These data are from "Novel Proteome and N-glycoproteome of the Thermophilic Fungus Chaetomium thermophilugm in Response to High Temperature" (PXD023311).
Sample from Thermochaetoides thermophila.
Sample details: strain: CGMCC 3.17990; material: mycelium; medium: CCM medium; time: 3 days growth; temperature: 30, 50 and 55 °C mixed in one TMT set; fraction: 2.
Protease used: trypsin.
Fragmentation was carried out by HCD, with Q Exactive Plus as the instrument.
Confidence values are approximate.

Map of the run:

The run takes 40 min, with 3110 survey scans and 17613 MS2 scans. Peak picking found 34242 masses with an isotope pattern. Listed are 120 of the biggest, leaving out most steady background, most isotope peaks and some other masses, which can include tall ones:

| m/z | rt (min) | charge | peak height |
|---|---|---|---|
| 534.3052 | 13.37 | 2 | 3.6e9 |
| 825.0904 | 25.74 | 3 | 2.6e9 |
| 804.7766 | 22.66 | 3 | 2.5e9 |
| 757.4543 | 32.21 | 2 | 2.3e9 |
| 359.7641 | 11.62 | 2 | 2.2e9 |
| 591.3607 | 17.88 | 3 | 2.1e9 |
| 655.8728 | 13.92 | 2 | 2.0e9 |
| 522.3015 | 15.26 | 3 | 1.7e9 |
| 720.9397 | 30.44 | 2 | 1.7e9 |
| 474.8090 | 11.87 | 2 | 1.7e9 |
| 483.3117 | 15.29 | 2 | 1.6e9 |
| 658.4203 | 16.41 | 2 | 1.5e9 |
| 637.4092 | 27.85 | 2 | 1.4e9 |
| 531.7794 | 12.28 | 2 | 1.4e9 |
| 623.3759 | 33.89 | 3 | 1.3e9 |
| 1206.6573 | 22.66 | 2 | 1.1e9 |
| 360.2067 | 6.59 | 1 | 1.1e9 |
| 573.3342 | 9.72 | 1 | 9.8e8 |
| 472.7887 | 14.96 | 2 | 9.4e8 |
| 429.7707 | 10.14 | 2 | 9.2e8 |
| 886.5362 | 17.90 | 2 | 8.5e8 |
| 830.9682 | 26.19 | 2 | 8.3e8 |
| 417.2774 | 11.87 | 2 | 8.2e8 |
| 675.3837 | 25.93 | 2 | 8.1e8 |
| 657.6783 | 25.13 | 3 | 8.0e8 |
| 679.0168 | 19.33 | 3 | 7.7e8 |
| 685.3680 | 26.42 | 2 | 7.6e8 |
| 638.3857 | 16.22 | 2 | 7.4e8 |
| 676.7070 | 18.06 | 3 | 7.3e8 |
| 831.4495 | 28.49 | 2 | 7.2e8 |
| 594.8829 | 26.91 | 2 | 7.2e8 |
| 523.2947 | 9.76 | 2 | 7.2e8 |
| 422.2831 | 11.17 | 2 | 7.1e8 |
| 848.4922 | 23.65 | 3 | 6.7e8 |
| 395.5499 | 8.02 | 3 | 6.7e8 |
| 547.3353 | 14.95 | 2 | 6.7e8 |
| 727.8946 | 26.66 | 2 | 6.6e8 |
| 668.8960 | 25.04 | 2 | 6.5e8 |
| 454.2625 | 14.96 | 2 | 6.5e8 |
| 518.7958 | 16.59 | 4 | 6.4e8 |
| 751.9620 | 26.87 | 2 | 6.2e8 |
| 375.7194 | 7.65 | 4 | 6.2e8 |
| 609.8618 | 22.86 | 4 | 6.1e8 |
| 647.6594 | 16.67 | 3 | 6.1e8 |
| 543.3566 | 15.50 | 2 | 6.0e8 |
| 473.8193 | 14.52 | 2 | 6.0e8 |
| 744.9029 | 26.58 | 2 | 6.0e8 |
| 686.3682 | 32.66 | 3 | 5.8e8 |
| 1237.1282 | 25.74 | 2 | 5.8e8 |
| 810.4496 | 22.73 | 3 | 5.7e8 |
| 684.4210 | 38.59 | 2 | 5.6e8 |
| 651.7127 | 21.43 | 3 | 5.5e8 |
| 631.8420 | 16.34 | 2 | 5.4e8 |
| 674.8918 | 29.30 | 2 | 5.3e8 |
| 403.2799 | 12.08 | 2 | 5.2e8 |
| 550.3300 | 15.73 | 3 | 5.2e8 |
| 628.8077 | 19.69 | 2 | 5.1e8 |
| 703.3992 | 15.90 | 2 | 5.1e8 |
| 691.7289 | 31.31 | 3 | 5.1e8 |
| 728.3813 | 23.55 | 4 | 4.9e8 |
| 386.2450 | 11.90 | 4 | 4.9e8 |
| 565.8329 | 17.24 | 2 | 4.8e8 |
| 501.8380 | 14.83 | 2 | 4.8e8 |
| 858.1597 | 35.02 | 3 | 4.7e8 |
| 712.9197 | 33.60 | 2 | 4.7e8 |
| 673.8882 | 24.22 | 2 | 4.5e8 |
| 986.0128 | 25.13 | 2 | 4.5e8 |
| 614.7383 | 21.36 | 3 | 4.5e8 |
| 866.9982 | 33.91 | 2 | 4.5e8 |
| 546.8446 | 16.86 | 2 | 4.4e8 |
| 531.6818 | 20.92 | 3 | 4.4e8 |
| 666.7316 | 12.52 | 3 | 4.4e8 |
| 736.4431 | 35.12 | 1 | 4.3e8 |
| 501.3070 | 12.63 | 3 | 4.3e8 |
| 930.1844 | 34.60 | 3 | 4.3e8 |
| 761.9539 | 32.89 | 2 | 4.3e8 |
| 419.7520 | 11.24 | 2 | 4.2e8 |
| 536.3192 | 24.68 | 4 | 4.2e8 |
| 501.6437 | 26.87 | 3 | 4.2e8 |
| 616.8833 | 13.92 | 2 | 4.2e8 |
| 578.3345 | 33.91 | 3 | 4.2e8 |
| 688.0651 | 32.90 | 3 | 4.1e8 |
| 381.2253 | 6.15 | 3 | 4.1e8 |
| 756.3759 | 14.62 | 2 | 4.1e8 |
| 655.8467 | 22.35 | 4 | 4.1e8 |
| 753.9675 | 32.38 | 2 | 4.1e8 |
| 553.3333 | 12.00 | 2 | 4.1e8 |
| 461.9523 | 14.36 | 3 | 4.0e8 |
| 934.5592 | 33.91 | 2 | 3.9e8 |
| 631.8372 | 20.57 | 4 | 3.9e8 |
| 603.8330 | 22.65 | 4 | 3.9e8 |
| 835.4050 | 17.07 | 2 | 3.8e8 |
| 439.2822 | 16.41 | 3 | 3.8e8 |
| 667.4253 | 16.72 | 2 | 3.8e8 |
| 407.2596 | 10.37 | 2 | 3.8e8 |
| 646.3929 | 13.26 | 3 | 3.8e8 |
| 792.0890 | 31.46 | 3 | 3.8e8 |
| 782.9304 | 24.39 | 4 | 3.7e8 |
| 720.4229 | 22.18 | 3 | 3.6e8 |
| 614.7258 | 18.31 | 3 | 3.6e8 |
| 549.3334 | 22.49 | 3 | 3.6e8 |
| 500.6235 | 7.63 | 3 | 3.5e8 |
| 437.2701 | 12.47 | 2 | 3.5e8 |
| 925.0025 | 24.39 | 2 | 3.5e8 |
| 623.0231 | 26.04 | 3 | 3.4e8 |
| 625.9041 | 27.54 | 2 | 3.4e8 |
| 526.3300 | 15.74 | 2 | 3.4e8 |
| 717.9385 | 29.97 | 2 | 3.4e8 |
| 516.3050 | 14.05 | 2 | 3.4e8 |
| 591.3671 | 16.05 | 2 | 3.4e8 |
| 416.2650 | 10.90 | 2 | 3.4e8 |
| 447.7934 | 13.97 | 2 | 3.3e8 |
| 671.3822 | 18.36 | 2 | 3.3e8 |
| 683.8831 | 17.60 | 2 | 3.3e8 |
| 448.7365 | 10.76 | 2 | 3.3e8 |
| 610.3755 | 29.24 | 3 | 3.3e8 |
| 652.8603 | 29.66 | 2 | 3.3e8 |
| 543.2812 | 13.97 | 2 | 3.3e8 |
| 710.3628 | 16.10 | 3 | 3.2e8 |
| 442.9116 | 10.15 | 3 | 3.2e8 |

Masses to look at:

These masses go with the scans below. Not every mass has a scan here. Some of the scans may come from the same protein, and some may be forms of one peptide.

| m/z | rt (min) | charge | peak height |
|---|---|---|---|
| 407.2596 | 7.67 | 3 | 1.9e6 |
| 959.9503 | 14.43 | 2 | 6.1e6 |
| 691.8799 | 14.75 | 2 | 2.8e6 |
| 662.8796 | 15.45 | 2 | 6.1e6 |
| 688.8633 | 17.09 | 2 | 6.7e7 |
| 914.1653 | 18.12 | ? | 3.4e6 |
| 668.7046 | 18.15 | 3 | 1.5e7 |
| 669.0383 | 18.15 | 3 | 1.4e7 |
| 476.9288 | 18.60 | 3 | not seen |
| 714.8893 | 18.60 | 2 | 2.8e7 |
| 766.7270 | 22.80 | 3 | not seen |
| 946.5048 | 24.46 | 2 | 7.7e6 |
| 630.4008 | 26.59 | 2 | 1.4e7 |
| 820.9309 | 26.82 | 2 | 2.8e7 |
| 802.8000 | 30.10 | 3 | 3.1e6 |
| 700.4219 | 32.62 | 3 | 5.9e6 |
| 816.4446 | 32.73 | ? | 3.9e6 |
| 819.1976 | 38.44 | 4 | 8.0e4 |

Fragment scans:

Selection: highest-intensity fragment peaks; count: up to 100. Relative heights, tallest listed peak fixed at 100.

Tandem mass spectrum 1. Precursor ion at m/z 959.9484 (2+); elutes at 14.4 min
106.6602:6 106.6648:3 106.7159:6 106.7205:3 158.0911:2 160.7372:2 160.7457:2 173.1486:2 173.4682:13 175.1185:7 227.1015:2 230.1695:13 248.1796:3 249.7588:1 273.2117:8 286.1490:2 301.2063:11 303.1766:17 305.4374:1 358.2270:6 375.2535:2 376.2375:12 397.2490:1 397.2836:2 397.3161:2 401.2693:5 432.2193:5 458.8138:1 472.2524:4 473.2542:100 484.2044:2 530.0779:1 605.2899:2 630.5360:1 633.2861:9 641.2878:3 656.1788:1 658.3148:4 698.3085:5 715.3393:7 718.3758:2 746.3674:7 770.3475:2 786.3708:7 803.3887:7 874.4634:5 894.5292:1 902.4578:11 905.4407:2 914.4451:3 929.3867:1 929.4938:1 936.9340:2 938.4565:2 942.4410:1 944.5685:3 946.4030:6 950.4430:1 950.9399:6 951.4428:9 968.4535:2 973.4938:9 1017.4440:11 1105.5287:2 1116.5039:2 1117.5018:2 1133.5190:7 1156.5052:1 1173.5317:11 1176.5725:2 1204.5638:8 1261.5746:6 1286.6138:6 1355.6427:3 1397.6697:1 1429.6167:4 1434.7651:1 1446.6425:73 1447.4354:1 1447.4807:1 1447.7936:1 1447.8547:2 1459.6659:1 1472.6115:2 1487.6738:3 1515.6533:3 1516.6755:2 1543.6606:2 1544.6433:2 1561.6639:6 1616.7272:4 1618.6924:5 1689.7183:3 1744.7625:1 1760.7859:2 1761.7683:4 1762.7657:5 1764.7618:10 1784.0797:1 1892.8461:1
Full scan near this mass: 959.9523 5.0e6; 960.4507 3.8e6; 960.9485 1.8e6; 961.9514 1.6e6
Fragment matches: nothing assigned
Proposed peptide: unassigned

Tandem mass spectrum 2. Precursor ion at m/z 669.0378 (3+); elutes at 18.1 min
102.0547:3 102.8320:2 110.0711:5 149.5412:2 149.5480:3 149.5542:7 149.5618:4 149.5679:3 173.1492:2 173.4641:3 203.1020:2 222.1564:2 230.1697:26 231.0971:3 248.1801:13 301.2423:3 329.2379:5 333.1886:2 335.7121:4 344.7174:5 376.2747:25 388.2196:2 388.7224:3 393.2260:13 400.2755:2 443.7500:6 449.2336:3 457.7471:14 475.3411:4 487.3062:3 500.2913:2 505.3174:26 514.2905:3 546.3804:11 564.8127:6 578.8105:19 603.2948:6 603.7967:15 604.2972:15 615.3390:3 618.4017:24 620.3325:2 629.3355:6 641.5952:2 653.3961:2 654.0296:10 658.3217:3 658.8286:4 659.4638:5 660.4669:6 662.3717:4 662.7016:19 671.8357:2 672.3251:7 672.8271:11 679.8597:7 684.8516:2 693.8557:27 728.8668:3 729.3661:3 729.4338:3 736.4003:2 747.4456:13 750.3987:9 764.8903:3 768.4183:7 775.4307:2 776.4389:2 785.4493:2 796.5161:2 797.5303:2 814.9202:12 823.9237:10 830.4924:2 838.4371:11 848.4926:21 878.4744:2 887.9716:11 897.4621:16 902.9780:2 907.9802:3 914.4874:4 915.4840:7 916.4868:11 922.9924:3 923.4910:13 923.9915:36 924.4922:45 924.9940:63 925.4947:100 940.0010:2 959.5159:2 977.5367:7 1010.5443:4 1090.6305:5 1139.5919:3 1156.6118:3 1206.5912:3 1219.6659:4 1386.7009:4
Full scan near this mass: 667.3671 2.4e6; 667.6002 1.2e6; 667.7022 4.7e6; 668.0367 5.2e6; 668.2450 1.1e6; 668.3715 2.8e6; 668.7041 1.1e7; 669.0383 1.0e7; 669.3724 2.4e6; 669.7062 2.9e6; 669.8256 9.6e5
Fragment matches:
- 102.0547: immonium E
- 230.1697: tag ion
- 301.2423: a1
- 329.2379: b1
- 335.7121: b4++
- 376.2747: y1
- 393.2260: b5++
- 400.2755: b2
- 449.2336: b6-NH3++
- 457.7471: b6++
- 487.3062: y2-H2O
- 505.3174: y2
- 514.2905: b7++
- 578.8105: b8++
- 618.4017: y3
- 620.3325: b9-H2O++
- 629.3355: b9++
- 653.3961: b4-NH3
- 662.7016: precursor-H2O+++
- 684.8516: b10-H2O++
- 693.8557: b10++
- 729.4338: y4-H2O
- 747.4456: y4
- 750.3987: b11++
- 768.4183: b5-NH3
- 785.4493: b5
- 814.9202: b12++
- 838.4371: y12++
- 848.4926: y5
- 897.4621: b6-NH3
- 914.4874: b6
- 915.4840: b6 isotope
- 959.5159: y6-H2O
- 977.5367: y6
- 1010.5443: b7-NH3
- 1139.5919: b8-NH3
- 1156.6118: b8
- 1219.6659: y8
- 1386.7009: b10
Proposed peptide: (tmt)-VANRDELETEIEK(tmt) at M+1 (high)
Source protein: PHD-type domain-containing protein (CTHT_0034950, G0S6H6, Chaetomium thermophilum)

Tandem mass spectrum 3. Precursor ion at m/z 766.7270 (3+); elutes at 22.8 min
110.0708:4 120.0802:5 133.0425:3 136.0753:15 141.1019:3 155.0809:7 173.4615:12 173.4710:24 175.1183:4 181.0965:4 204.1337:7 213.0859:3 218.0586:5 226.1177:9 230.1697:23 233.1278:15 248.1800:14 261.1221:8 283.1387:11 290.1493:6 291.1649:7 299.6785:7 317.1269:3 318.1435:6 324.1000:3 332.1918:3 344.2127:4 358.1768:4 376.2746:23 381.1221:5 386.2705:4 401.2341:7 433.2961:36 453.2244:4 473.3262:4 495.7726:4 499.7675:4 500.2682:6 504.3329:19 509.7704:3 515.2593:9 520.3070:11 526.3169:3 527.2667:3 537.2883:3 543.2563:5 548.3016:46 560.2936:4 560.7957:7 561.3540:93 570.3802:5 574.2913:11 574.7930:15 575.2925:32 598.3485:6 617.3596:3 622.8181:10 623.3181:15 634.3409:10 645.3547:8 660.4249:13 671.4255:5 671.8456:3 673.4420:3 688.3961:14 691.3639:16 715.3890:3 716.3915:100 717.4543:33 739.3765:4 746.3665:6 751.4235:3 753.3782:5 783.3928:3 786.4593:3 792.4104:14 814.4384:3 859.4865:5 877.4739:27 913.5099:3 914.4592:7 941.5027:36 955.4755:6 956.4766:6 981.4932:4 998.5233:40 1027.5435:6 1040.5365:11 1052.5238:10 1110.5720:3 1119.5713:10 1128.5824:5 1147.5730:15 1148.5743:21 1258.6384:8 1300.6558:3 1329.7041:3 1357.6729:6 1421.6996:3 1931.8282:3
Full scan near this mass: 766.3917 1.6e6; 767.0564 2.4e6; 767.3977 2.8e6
Fragment matches:
- 120.0802: immonium F
- 133.0425: immonium C(cam)
- 136.0753: immonium Y
- 155.0809: int GP
- 218.0586: int C(cam)G
- 226.1177: int PQ
- 230.1697: tag ion
- 233.1278: int PY-CO
- 261.1221: int PY
- 283.1387: int PQG
- 317.1269: int C(cam)GV
- 318.1435: int GPY
- 324.1000: int YC(cam)
- 344.2127: b1
- 376.2746: y1
- 381.1221: int YC(cam)G
- 401.2341: b2
- 433.2961: y2
- 504.3329: y3
- 520.3070: a3
- 543.2563: int PQGPY
- 548.3016: b3
- 561.3540: y4
- 617.3596: a4
- 645.3547: b4
- 660.4249: y5
- 688.3961: a5
- 716.3915: b5
- 877.4739: y7
- 913.5099: a7
- 941.5027: b7
- 981.4932: b8-NH3
- 998.5233: b8
- 1040.5365: y8
- 1258.6384: b10
- 1300.6558: y10
- 1357.6729: y11
- 1421.6996: b11
Proposed peptide: (tmt)-NGFPAPQGPYYC(cam)GVGAGK(tmt) (high)
Source protein: Glutamine synthetase (CTHT_0062540, G0SE59, Chaetomium thermophilum)

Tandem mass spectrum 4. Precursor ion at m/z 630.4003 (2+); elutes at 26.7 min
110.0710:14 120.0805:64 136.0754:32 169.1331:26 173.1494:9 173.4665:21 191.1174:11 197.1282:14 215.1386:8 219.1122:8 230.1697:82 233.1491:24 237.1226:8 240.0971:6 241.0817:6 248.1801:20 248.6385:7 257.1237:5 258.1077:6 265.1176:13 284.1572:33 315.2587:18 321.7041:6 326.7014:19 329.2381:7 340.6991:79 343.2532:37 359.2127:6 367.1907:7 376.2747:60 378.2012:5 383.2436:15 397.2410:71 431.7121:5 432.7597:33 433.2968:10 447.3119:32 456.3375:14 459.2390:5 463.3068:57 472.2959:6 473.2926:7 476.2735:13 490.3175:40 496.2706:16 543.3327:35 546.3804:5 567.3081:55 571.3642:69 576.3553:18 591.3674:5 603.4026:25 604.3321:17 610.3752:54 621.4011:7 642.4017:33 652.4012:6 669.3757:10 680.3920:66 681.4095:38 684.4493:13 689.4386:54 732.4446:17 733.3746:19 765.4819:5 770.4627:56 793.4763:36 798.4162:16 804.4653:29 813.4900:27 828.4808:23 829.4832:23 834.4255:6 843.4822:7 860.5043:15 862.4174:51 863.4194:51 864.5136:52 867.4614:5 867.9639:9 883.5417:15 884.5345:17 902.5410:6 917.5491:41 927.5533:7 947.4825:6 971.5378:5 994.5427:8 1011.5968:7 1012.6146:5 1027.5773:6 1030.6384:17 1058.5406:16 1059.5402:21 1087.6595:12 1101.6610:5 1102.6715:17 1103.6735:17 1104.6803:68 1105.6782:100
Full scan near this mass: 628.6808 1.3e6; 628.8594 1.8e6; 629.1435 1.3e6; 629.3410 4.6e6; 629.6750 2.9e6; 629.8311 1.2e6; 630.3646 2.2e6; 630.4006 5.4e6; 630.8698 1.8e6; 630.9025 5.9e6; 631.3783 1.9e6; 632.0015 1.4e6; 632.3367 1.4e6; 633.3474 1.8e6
Fragment matches:
- 230.1697: tag ion
- 315.2587: a1
- 343.2532: b1
- 376.2747: y1
- 447.3119: y2
- 456.3375: b2
- 571.3642: b3
- 576.3553: y3
- 621.4011: precursor-H2O++
- 684.4493: b4
- 689.4386: y4
- 804.4653: y5
- 813.4900: b5
- 884.5345: b6
- 917.5491: y6
Proposed peptide: (tmt)-LLDLEAK(tmt) (high)
Source protein: ATPase-like protein (CTHT_0069260, G0SHA0, Chaetomium thermophilum)

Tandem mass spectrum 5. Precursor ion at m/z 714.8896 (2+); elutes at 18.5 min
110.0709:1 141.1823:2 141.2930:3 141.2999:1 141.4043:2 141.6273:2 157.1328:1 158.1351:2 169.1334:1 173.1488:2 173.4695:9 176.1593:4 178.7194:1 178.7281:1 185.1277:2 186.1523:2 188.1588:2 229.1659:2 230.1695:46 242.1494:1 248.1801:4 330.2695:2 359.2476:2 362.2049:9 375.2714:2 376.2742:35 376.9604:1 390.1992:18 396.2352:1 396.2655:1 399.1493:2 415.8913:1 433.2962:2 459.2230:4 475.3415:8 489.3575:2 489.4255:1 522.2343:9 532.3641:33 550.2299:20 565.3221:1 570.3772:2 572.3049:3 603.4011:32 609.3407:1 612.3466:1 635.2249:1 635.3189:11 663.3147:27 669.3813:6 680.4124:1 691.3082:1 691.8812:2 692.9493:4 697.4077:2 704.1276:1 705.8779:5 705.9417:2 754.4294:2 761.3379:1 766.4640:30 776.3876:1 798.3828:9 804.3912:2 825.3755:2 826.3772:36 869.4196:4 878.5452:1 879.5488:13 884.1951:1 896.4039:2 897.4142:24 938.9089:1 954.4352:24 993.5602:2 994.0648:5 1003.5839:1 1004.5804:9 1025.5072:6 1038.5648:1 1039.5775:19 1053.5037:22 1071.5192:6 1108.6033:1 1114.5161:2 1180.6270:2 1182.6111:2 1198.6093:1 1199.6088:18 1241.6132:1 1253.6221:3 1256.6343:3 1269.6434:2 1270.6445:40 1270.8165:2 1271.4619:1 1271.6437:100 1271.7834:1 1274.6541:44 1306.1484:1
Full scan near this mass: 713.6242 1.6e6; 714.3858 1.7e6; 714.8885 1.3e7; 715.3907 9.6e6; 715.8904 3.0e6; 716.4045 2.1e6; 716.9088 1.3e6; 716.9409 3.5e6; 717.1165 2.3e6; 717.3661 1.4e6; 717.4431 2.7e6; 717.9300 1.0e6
Fragment matches:
- 230.1695: tag ion
- 359.2476: y1-NH3
- 362.2049: a1
- 376.2742: y1
- 390.1992: b1
- 475.3415: y2
- 522.2343: a2
- 532.3641: y3
- 550.2299: b2
- 603.4011: y4
- 635.3189: a3
- 663.3147: b3
- 705.8779: precursor-H2O++
- 766.4640: y5
- 798.3828: a4
- 826.3772: b4
- 869.4196: a5
- 879.5488: y6
- 897.4142: b5
- 954.4352: b6
- 1025.5072: a7
- 1039.5775: y7
- 1053.5037: b7
Proposed peptide: (tmt)-C(cam)C(cam)LYAGVK(tmt) (high)
Source protein: Glutamine synthetase (CTHT_0062540, G0SE59, Chaetomium thermophilum)

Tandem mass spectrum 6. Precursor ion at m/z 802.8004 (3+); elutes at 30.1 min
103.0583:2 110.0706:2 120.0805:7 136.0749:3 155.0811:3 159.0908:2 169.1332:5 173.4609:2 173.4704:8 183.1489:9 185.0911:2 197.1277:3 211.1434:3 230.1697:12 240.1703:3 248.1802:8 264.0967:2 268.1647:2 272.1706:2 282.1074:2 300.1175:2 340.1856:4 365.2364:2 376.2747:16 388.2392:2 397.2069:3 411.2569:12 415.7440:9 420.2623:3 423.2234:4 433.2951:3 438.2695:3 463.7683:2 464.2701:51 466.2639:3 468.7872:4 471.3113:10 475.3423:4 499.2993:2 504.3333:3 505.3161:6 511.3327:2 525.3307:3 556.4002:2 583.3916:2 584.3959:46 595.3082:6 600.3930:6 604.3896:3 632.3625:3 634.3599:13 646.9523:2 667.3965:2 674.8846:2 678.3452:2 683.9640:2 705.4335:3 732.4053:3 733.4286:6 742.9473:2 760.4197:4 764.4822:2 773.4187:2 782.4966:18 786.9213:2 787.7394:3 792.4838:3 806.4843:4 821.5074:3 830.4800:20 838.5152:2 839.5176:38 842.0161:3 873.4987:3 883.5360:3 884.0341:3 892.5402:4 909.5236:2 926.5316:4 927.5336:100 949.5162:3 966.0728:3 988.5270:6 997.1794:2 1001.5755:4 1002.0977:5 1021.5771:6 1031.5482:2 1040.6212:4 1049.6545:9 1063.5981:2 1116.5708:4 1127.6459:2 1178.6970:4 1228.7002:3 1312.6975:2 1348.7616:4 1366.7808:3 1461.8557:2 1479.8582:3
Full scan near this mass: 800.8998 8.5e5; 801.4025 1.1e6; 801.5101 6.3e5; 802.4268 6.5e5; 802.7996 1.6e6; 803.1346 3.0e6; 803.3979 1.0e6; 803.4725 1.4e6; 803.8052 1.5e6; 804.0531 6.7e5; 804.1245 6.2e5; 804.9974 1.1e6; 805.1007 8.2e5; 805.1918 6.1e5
Fragment matches:
- 155.0811: int GP
- 169.1332: int PV-CO
- 183.1489: int LP-CO
- 197.1277: int PV
- 211.1434: int LP
- 230.1697: tag ion
- 268.1647: int GPI
- 340.1856: int PIE
- 376.2747: y1
- 397.2069: int GPIE
- 415.7440: y5++
- 423.2234: int PPVE
- 464.2701: y6++
- 466.2639: int PTGPI
- 471.3113: b3
- 505.3161: y2
- 556.4002: a4
- 584.3959: b4
- 595.3082: int PTGPIE
- 634.3599: y3
- 733.4286: y4
- 764.4822: b6-H2O
- 782.4966: b6
- 821.5074: b7-H2O
- 830.4800: y5
- 839.5176: b7
- 909.5236: y6-H2O
- 927.5336: y6
- 1040.6212: y7
- 1049.6545: b9
- 1127.6459: y8
- 1178.6970: b10
- 1228.7002: y9
- 1348.7616: b12-H2O
- 1366.7808: b12
- 1461.8557: b13-H2O
- 1479.8582: b13
Proposed peptide: (tmt)-GLALPTGPIETSLPPVEEK(tmt) (high)
Source protein: Pre-mRNA-splicing factor 18 (CTHT_0024370, G0S5D0, Chaetomium thermophilum)

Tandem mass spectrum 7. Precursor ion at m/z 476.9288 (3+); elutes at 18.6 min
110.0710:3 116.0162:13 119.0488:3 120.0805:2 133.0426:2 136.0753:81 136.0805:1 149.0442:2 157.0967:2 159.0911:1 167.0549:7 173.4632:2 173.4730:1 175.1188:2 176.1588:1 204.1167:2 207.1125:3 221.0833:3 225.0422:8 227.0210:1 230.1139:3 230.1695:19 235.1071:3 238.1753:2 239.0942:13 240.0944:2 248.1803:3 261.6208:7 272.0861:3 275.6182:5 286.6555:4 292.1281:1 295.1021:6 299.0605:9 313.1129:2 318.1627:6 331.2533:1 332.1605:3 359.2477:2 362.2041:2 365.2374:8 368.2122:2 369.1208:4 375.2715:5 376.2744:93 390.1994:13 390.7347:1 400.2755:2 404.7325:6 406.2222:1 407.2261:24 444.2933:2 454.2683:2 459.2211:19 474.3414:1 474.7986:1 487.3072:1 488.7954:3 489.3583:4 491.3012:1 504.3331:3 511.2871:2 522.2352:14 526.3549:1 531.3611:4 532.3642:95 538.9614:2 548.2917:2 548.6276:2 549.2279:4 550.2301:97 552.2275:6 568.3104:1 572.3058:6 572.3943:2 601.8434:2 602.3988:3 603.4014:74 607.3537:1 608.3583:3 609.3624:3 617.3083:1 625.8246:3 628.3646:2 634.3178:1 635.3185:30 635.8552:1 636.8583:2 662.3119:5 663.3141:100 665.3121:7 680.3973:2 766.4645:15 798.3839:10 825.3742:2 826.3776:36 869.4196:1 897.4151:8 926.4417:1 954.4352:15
The same neutral mass as scan 5, at another charge and at about the same time. The peaks in common include scan 5's b3, b4, b5, b6, y1, y3, y4 and y5.
Fragment matches:
- 133.0426: immonium C(cam)
- 136.0753: immonium Y
- 157.0967: int GV
- 207.1125: int YA-CO
- 230.1695: tag ion
- 235.1071: int YA
- 238.1753: y2++
- 292.1281: int YAG
- 359.2477: y1-NH3
- 362.2041: a1
- 376.2744: y1
- 390.1994: b1
- 522.2352: a2
- 532.3642: y3
- 550.2301: b2
- 603.4014: y4
- 635.3185: a3
- 663.3141: b3
- 766.4645: y5
- 798.3839: a4
- 826.3776: b4
- 869.4196: a5
- 897.4151: b5
- 926.4417: a6
- 954.4352: b6
Proposed peptide: (tmt)-C(cam)C(cam)LYAGVK(tmt) (high)
Source protein: Glutamine synthetase (CTHT_0062540, G0SE59, Chaetomium thermophilum)

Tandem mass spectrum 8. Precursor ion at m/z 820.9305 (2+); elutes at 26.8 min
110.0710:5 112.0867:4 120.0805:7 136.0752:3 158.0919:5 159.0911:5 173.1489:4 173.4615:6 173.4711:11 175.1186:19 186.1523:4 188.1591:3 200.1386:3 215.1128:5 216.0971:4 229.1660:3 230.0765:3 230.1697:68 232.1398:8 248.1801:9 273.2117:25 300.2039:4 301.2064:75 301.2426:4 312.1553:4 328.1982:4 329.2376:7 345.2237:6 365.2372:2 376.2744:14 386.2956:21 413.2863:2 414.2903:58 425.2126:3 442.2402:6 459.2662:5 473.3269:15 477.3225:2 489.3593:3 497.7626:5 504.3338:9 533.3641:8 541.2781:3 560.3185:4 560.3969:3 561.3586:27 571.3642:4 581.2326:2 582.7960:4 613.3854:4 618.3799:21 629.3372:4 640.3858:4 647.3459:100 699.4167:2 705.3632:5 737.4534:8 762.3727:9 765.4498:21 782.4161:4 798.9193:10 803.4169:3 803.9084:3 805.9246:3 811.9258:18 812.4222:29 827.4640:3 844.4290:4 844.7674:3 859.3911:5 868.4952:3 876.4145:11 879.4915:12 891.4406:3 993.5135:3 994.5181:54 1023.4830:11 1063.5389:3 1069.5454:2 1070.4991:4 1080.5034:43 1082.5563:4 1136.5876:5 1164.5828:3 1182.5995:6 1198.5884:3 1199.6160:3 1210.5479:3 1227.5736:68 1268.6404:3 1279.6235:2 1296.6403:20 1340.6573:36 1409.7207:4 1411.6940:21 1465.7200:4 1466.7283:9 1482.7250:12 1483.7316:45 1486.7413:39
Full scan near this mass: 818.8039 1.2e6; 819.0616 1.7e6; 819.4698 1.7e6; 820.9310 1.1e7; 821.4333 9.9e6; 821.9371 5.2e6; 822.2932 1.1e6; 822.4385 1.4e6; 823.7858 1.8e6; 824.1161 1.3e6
Fragment matches:
- 112.0867: immonium R-NH3
- 120.0805: immonium F
- 158.0919: y1-NH3
- 175.1186: y1
- 215.1128: y2-NH3
- 216.0971: int TN
- 230.0765: int ND
- 230.1697: tag ion
- 232.1398: y2
- 273.2117: a1
- 301.2064: b1
- 328.1982: y3-NH3
- 345.2237: y3
- 386.2956: a2
- 414.2903: b2
- 442.2402: y4-NH3
- 459.2662: y4
- 533.3641: a3
- 560.3185: y5
- 561.3586: b3
- 618.3799: b4
- 629.3372: y6-H2O
- 647.3459: y6
- 737.4534: a5
- 762.3727: y7
- 765.4498: b5
- 811.9258: precursor-H2O++
- 812.4222: precursor-NH3++
- 859.3911: y8-NH3
- 876.4145: y8
- 879.4915: b6
- 994.5181: b7
- 1023.4830: y9
- 1063.5389: b8-H2O
- 1080.5034: y10
- 1164.5828: b9-H2O
- 1182.5995: b9
- 1210.5479: y11-NH3
- 1227.5736: y11
- 1268.6404: a10
- 1279.6235: b10-NH3
- 1296.6403: b10
- 1340.6573: y12
- 1409.7207: b11
Proposed peptide: (tmt)-AIFGFNDSTNIGR (high)
Source protein: Tryptophan--tRNA ligase, cytoplasmic (CTHT_0061760, G0SFE5, Chaetomium thermophilum)

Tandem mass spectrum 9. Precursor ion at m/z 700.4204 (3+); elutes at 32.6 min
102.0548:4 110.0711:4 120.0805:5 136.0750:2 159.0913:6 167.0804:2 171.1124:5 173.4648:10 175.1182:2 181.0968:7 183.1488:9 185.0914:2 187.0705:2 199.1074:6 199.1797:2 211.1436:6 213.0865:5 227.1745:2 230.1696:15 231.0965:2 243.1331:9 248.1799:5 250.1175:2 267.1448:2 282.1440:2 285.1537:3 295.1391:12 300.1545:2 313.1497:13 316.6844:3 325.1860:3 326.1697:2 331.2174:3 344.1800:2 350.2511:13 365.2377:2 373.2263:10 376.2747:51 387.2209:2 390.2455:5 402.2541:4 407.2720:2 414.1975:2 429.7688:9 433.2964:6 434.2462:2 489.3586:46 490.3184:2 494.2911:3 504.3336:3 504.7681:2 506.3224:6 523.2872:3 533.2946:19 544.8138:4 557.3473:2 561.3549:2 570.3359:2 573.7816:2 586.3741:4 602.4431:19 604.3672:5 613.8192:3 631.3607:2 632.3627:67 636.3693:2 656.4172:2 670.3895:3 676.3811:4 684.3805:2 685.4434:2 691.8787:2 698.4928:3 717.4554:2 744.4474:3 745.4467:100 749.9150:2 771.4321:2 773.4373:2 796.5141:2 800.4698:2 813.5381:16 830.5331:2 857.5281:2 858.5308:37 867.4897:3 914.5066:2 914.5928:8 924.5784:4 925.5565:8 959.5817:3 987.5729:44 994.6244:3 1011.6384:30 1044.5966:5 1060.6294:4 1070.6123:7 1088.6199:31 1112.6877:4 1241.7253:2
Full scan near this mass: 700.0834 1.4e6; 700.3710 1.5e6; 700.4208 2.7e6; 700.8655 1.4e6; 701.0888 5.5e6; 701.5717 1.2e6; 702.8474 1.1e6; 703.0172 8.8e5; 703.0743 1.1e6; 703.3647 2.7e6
Fragment matches:
- 102.0548: immonium E
- 171.1124: int TP-CO
- 181.0968: int TP-H2O
- 183.1488: int PL-CO
- 199.1074: int TP
- 199.1797: int LL-CO
- 211.1436: int PL
- 213.0865: int ET-H2O
- 227.1745: int LL
- 230.1696: tag ion
- 231.0965: int ET
- 243.1331: int LE
- 282.1440: int TPT-H2O
- 295.1391: int PTN-H2O
- 300.1545: int TPT
- 313.1497: int PTN
- 325.1860: int NPL
- 326.1697: int LET-H2O
- 331.2174: b1
- 344.1800: int LET
- 350.2511: y4++
- 376.2747: y1
- 402.2541: b2
- 407.2720: y5++
- 414.1975: int TPTN
- 489.3586: y2
- 506.3224: y7++
- 523.2872: int PTNPL
- 533.2946: b3
- 602.4431: y3
- 604.3672: a4
- 632.3627: b4
- 636.3693: int PTNPLI
- 717.4554: a5
- 745.4467: b5
- 796.5141: y5-NH3
- 813.5381: y5
- 830.5331: a6
- 858.5308: b6
- 914.5928: y6
- 959.5817: a7
- 987.5729: b7
- 1011.6384: y7
- 1060.6294: a8
- 1070.6123: b8-H2O
- 1088.6199: b8
- 1112.6877: y8
- 1241.7253: y9
Proposed peptide: (tmt)-TAMVLLETPTNPLIK(tmt) (high)
Source protein: Cystathionine beta-lyase (CTHT_0034240, G0S655, Chaetomium thermophilum)

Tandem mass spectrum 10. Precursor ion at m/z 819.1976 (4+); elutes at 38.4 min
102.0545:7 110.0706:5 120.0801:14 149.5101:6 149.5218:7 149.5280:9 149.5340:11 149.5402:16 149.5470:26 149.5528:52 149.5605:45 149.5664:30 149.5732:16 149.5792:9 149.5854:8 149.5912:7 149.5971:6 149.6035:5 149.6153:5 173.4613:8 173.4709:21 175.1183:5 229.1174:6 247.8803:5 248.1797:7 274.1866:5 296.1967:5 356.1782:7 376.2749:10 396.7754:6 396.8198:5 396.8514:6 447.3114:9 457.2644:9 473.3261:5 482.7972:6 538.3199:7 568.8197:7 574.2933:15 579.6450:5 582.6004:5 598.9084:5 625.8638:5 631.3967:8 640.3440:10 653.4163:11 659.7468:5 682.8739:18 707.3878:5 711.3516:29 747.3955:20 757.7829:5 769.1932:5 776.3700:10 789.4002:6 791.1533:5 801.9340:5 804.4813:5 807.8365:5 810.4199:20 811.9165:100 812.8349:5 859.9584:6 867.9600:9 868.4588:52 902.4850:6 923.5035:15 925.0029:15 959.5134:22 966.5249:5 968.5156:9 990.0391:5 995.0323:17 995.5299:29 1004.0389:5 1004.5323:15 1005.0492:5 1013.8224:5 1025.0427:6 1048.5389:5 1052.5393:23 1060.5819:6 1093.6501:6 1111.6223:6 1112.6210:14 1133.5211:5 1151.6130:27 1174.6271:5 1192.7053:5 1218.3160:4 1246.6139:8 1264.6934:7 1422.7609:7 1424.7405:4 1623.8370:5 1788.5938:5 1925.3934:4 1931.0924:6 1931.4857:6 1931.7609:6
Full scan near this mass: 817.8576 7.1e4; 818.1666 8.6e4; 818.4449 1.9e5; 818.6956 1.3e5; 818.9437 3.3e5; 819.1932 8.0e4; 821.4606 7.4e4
Fragment matches:
- 102.0545: immonium E
- 110.0706: immonium H
- 120.0801: immonium F
- 175.1183: y1
- 229.1174: int DL
- 356.1782: y6++
- 482.7972: b4++
- 568.8197: b6++
- 574.2933: y5
- 682.8739: b8++
- 711.3516: y6
- 747.3955: b9++
- 810.4199: y7
- 811.9165: b10++
- 868.4588: b11++
- 923.5035: y8
- 925.0029: b12++
- 959.5134: b13-H2O++
- 968.5156: b13++
- 995.0323: b14-H2O++
- 995.5299: b14-NH3++
- 1004.0389: b14++
- 1004.5323: b14++ isotope
- 1052.5393: y9
- 1060.5819: b15++
- 1151.6130: y10
- 1174.6271: b17++
- 1264.6934: y11
- 1422.7609: y13
Proposed peptide: (tmt)-K(tmt)FETGDLDEEILSAIVEIVHAAQER at M+3 (high)
Source protein: Pre-mRNA-splicing factor 18 (CTHT_0024370, G0S5D0, Chaetomium thermophilum)

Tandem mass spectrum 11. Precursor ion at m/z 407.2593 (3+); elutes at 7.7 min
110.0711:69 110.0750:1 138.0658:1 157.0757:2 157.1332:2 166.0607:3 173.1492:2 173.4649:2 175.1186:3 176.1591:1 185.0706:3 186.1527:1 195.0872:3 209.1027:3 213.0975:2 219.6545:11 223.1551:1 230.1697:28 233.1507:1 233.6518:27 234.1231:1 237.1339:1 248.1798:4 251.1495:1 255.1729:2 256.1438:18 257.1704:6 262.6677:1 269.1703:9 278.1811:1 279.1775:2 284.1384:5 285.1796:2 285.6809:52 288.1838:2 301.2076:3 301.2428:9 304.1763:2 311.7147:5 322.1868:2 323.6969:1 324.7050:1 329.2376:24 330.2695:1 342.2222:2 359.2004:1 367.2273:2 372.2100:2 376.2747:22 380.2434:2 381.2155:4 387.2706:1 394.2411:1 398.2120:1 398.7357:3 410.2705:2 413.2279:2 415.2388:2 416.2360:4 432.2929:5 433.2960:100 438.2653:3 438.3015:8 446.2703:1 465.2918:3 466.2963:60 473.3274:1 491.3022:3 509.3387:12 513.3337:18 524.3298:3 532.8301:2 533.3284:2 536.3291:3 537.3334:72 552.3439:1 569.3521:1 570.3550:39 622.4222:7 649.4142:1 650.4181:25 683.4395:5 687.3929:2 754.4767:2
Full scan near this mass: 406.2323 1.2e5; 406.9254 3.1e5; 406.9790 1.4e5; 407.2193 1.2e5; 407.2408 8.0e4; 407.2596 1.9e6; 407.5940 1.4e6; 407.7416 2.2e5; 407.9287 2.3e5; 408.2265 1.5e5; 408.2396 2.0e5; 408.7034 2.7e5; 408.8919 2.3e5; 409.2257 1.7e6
Fragment matches:
- 110.0711: immonium H
- 195.0872: int HG
- 209.1027: int HA
- 223.1551: int IH-CO
- 230.1697: tag ion
- 233.6518: b2++
- 251.1495: int IH
- 269.1703: b3++
- 285.6809: y3++
- 301.2428: a1
- 322.1868: int HAI
- 329.2376: b1
- 342.2222: y4++
- 376.2747: y1
- 394.2411: b5++
- 433.2960: y2
- 438.3015: a2
- 446.2703: y6++
- 466.2963: b2
- 509.3387: a3
- 537.3334: b3
- 552.3439: y3-H2O
- 570.3550: y3
- 622.4222: a4
- 650.4181: b4
- 683.4395: y4
- 754.4767: y5
Proposed peptide: (tmt)-VHAIHGK(tmt) (high)
Source protein: NADP-dependent oxidoreductase domain-containing protein (CTHT_0067010, G0SGN7, Chaetomium thermophilum)

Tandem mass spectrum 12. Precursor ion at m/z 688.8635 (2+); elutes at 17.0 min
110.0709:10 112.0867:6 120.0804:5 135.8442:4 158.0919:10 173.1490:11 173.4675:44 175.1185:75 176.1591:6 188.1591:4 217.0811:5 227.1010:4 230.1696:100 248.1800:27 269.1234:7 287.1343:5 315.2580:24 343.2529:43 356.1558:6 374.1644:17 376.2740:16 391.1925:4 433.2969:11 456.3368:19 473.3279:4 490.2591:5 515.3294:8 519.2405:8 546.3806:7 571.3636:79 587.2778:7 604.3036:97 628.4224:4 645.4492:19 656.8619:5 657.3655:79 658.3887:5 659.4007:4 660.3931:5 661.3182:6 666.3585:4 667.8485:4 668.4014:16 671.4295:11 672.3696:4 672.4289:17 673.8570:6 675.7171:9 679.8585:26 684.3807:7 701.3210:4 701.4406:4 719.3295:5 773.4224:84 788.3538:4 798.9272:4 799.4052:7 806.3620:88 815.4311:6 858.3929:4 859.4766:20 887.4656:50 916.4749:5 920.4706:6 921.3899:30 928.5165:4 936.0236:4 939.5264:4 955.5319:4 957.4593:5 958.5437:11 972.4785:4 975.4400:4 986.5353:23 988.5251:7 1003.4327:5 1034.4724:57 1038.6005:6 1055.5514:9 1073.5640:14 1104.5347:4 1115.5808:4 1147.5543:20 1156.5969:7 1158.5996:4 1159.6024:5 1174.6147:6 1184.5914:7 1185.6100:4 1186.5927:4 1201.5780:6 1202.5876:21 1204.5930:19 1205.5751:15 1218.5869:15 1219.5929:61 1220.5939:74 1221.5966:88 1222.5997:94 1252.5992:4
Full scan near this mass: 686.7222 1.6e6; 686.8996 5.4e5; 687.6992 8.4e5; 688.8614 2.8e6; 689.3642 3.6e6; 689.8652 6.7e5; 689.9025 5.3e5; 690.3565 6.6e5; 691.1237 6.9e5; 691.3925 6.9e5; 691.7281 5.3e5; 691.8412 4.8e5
Fragment matches:
- 112.0867: immonium R-NH3
- 158.0919: y1-NH3
- 175.1185: y1
- 217.0811: int SE
- 230.1696: tag ion
- 287.1343: y2-NH3
- 315.2580: a1
- 343.2529: b1
- 374.1644: y3-NH3
- 391.1925: y3
- 456.3368: b2
- 490.2591: y4
- 571.3636: b3
- 587.2778: y5-NH3
- 604.3036: y5
- 679.8585: precursor-H2O++
- 701.3210: y6-H2O
- 719.3295: y6
- 773.4224: b5
- 788.3538: y7-H2O
- 806.3620: y7
- 887.4656: b6
- 921.3899: y8
- 958.5437: a7
- 986.5353: b7
- 1034.4724: y9
- 1055.5514: b8-H2O
- 1073.5640: b8
- 1184.5914: b9-H2O
Proposed peptide: (tmt)-LLDSDNVSER (high)
Source protein: Nucleolar protein 58 (CTHT_0006520, G0RYF6, Chaetomium thermophilum)

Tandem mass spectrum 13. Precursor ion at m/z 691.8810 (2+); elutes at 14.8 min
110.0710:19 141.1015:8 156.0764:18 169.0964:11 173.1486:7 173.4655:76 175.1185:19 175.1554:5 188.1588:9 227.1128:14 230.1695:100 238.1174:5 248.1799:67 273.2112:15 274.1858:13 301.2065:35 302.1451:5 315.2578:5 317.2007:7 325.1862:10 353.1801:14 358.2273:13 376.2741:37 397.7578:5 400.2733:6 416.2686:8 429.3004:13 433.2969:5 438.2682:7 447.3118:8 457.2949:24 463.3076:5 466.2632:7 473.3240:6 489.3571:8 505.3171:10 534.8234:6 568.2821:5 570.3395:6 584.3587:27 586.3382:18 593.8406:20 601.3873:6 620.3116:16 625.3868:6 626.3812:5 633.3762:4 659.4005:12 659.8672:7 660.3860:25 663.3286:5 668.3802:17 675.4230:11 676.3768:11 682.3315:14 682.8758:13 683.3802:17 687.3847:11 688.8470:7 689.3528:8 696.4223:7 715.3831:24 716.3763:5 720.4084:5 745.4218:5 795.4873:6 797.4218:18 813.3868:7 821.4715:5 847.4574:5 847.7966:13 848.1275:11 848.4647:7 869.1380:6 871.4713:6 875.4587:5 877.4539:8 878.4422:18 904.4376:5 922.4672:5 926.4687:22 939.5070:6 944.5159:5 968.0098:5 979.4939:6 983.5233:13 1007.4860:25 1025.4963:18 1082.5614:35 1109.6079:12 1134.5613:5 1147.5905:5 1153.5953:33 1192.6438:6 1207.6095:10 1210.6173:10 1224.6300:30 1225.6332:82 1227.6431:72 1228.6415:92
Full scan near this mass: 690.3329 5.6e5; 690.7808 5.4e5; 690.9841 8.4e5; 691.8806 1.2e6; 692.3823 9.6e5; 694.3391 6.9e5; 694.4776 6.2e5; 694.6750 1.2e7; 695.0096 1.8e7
Fragment matches:
- 230.1695: tag ion
- 273.2112: a1
- 301.2065: b1
- 358.2273: b2
- 376.2741: y1
- 429.3004: a3
- 457.2949: b3
- 505.3171: y2
- 586.3382: b4
- 668.3802: y3
- 682.8758: precursor-H2O++
- 683.3802: precursor-H2O++ isotope
- 687.3847: a5
- 715.3831: b5
- 797.4218: y4
- 878.4422: b6
- 926.4687: y5
- 979.4939: a7
- 1007.4860: b7
- 1082.5614: y7
Proposed peptide: (tmt)-AGVEEYEK(tmt) (high)
Source protein: Putative pre-mRNA splicing protein (CTHT_0006330, G0RYD8, Chaetomium thermophilum)

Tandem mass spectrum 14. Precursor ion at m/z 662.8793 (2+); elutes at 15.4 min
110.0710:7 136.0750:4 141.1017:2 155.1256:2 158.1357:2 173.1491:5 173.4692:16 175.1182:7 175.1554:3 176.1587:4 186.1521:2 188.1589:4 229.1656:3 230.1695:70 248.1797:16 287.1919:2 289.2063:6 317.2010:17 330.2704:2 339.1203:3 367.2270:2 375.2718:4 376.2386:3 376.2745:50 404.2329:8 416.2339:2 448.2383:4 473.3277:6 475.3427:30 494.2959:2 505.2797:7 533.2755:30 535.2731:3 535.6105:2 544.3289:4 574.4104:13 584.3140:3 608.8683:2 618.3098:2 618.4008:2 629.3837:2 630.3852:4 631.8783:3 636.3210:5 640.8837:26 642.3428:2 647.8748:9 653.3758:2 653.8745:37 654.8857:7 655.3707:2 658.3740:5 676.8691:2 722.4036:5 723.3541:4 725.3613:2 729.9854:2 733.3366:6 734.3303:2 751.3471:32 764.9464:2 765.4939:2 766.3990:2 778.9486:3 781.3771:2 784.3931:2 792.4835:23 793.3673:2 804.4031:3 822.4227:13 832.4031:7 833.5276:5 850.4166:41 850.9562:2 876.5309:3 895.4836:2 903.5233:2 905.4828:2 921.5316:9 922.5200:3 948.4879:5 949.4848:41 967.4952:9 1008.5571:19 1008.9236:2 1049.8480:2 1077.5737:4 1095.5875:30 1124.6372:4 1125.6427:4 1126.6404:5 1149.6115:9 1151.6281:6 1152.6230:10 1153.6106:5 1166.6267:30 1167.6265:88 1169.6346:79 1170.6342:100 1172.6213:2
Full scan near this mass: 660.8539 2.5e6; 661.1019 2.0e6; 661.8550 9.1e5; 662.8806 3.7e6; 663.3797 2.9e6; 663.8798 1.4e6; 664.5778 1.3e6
Fragment matches:
- 230.1695: tag ion
- 289.2063: a1
- 317.2010: b1
- 376.2386: a2
- 376.2745: y1
- 404.2329: b2
- 475.3427: y2
- 505.2797: a3
- 533.2755: b3
- 574.4104: y3
- 653.8745: precursor-H2O++
- 723.3541: a5
- 733.3366: b5-H2O
- 751.3471: b5
- 792.4835: y5
- 822.4227: a6
- 832.4031: b6-H2O
- 850.4166: b6
- 903.5233: y6-H2O
- 921.5316: y6
- 949.4848: b7
- 1008.5571: y7
Proposed peptide: (tmt)-SSEMSVVK(tmt) (high)
Source protein: Nucleoporin SEH1 (SEH1, G0S450, Chaetomium thermophilum)

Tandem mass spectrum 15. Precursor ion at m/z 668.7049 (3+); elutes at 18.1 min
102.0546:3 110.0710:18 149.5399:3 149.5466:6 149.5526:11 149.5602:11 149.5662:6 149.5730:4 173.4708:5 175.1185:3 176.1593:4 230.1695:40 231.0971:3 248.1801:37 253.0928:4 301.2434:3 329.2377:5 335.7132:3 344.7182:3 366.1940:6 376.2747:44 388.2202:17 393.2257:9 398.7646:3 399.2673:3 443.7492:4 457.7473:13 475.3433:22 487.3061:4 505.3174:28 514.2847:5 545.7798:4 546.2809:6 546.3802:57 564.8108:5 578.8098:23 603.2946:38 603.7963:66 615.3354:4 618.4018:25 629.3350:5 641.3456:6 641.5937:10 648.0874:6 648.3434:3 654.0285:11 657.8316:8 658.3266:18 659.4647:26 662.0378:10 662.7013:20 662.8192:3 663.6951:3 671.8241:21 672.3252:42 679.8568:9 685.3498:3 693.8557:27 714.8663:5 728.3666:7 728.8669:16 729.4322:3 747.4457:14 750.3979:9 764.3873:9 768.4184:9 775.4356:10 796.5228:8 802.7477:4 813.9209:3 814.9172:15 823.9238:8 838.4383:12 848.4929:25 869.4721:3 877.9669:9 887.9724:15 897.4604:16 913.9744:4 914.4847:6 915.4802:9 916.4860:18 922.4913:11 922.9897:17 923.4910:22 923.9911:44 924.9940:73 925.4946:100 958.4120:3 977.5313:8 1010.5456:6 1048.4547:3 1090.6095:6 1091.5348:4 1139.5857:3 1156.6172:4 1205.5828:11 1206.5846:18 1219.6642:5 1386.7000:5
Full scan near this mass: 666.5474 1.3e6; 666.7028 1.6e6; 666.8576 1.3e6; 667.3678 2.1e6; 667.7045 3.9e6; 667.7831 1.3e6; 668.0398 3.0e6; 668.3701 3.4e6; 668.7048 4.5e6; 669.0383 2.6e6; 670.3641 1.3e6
Fragment matches:
- 102.0546: immonium E
- 230.1695: tag ion
- 301.2434: a1
- 329.2377: b1
- 335.7132: b4++
- 376.2747: y1
- 393.2257: b5++
- 457.7473: b6++
- 487.3061: y2-H2O
- 505.3174: y2
- 514.2847: b7++
- 578.8098: b8++
- 618.4018: y3
- 629.3350: b9++
- 662.7013: precursor-H2O+++
- 693.8557: b10++
- 729.4322: y4-H2O
- 747.4457: y4
- 750.3979: b11++
- 768.4184: b5-NH3
- 814.9172: b12++
- 838.4383: y12++
- 848.4929: y5
- 897.4604: b6-NH3
- 914.4847: b6
- 977.5313: y6
- 1010.5456: b7-NH3
- 1090.6095: y7
- 1139.5857: b8-NH3
- 1156.6172: b8
- 1219.6642: y8
- 1386.7000: b10
Proposed peptide: (tmt)-VANRDELETEIEK(tmt) (high)
Source protein: PHD-type domain-containing protein (CTHT_0034950, G0S6H6, Chaetomium thermophilum)

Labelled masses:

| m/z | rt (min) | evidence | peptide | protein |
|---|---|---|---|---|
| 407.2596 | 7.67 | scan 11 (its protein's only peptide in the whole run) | (tmt)-VHAIHGK(tmt) | NADP-dependent oxidoreductase domain-containing protein (G0SGN7) (rests on one peptide) |
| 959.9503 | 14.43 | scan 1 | unassigned | - |
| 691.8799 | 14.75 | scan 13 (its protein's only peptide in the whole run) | (tmt)-AGVEEYEK(tmt) | Putative pre-mRNA splicing protein (G0RYD8) (rests on one peptide) |
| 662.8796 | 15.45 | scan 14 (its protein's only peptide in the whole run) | (tmt)-SSEMSVVK(tmt) | SEH1 (rests on one peptide) |
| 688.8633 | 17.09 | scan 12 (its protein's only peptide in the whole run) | (tmt)-LLDSDNVSER | Nucleolar protein 58 (G0RYF6) (rests on one peptide) |
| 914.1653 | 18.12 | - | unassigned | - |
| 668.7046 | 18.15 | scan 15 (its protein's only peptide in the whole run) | (tmt)-VANRDELETEIEK(tmt) | PHD-type domain-containing protein (G0S6H6) (rests on one peptide) |
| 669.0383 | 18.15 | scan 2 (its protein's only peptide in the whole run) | (tmt)-VANRDELETEIEK(tmt) at M+1 | PHD-type domain-containing protein (G0S6H6) (rests on one peptide) |
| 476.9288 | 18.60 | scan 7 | (tmt)-C(cam)C(cam)LYAGVK(tmt) | Glutamine synthetase (G0SE59) |
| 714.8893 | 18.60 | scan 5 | (tmt)-C(cam)C(cam)LYAGVK(tmt) | Glutamine synthetase (G0SE59) |
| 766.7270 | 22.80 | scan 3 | (tmt)-NGFPAPQGPYYC(cam)GVGAGK(tmt) | Glutamine synthetase (G0SE59) |
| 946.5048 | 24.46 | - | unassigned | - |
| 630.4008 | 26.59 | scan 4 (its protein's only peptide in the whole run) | (tmt)-LLDLEAK(tmt) | ATPase-like protein (G0SHA0) (rests on one peptide) |
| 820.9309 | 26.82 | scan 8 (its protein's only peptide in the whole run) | (tmt)-AIFGFNDSTNIGR | Tryptophan--tRNA ligase, cytoplasmic (G0SFE5) (rests on one peptide) |
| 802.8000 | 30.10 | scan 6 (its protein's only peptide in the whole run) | (tmt)-GLALPTGPIETSLPPVEEK(tmt) | Pre-mRNA-splicing factor 18 (G0S5D0) (rests on one peptide) |
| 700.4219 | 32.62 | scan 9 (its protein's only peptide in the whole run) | (tmt)-TAMVLLETPTNPLIK(tmt) | Cystathionine beta-lyase (G0S655) (rests on one peptide) |
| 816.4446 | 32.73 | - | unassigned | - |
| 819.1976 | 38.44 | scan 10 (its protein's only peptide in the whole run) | (tmt)-K(tmt)FETGDLDEEILSAIVEIVHAAQER at M+3 | Pre-mRNA-splicing factor 18 (G0S5D0) (rests on one peptide) |

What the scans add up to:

- Scans 3, 5 and 7: 2 peptides of Glutamine synthetase (CTHT_0062540, G0SE59, Chaetomium thermophilum). These scans cover residues 153-170 and 183-190 of its 363 residues.
- Scans 6 and 10: 2 peptides of Pre-mRNA-splicing factor 18 (CTHT_0024370, G0S5D0, Chaetomium thermophilum). These scans cover residues 181-199 and 269-293 of its 372 residues.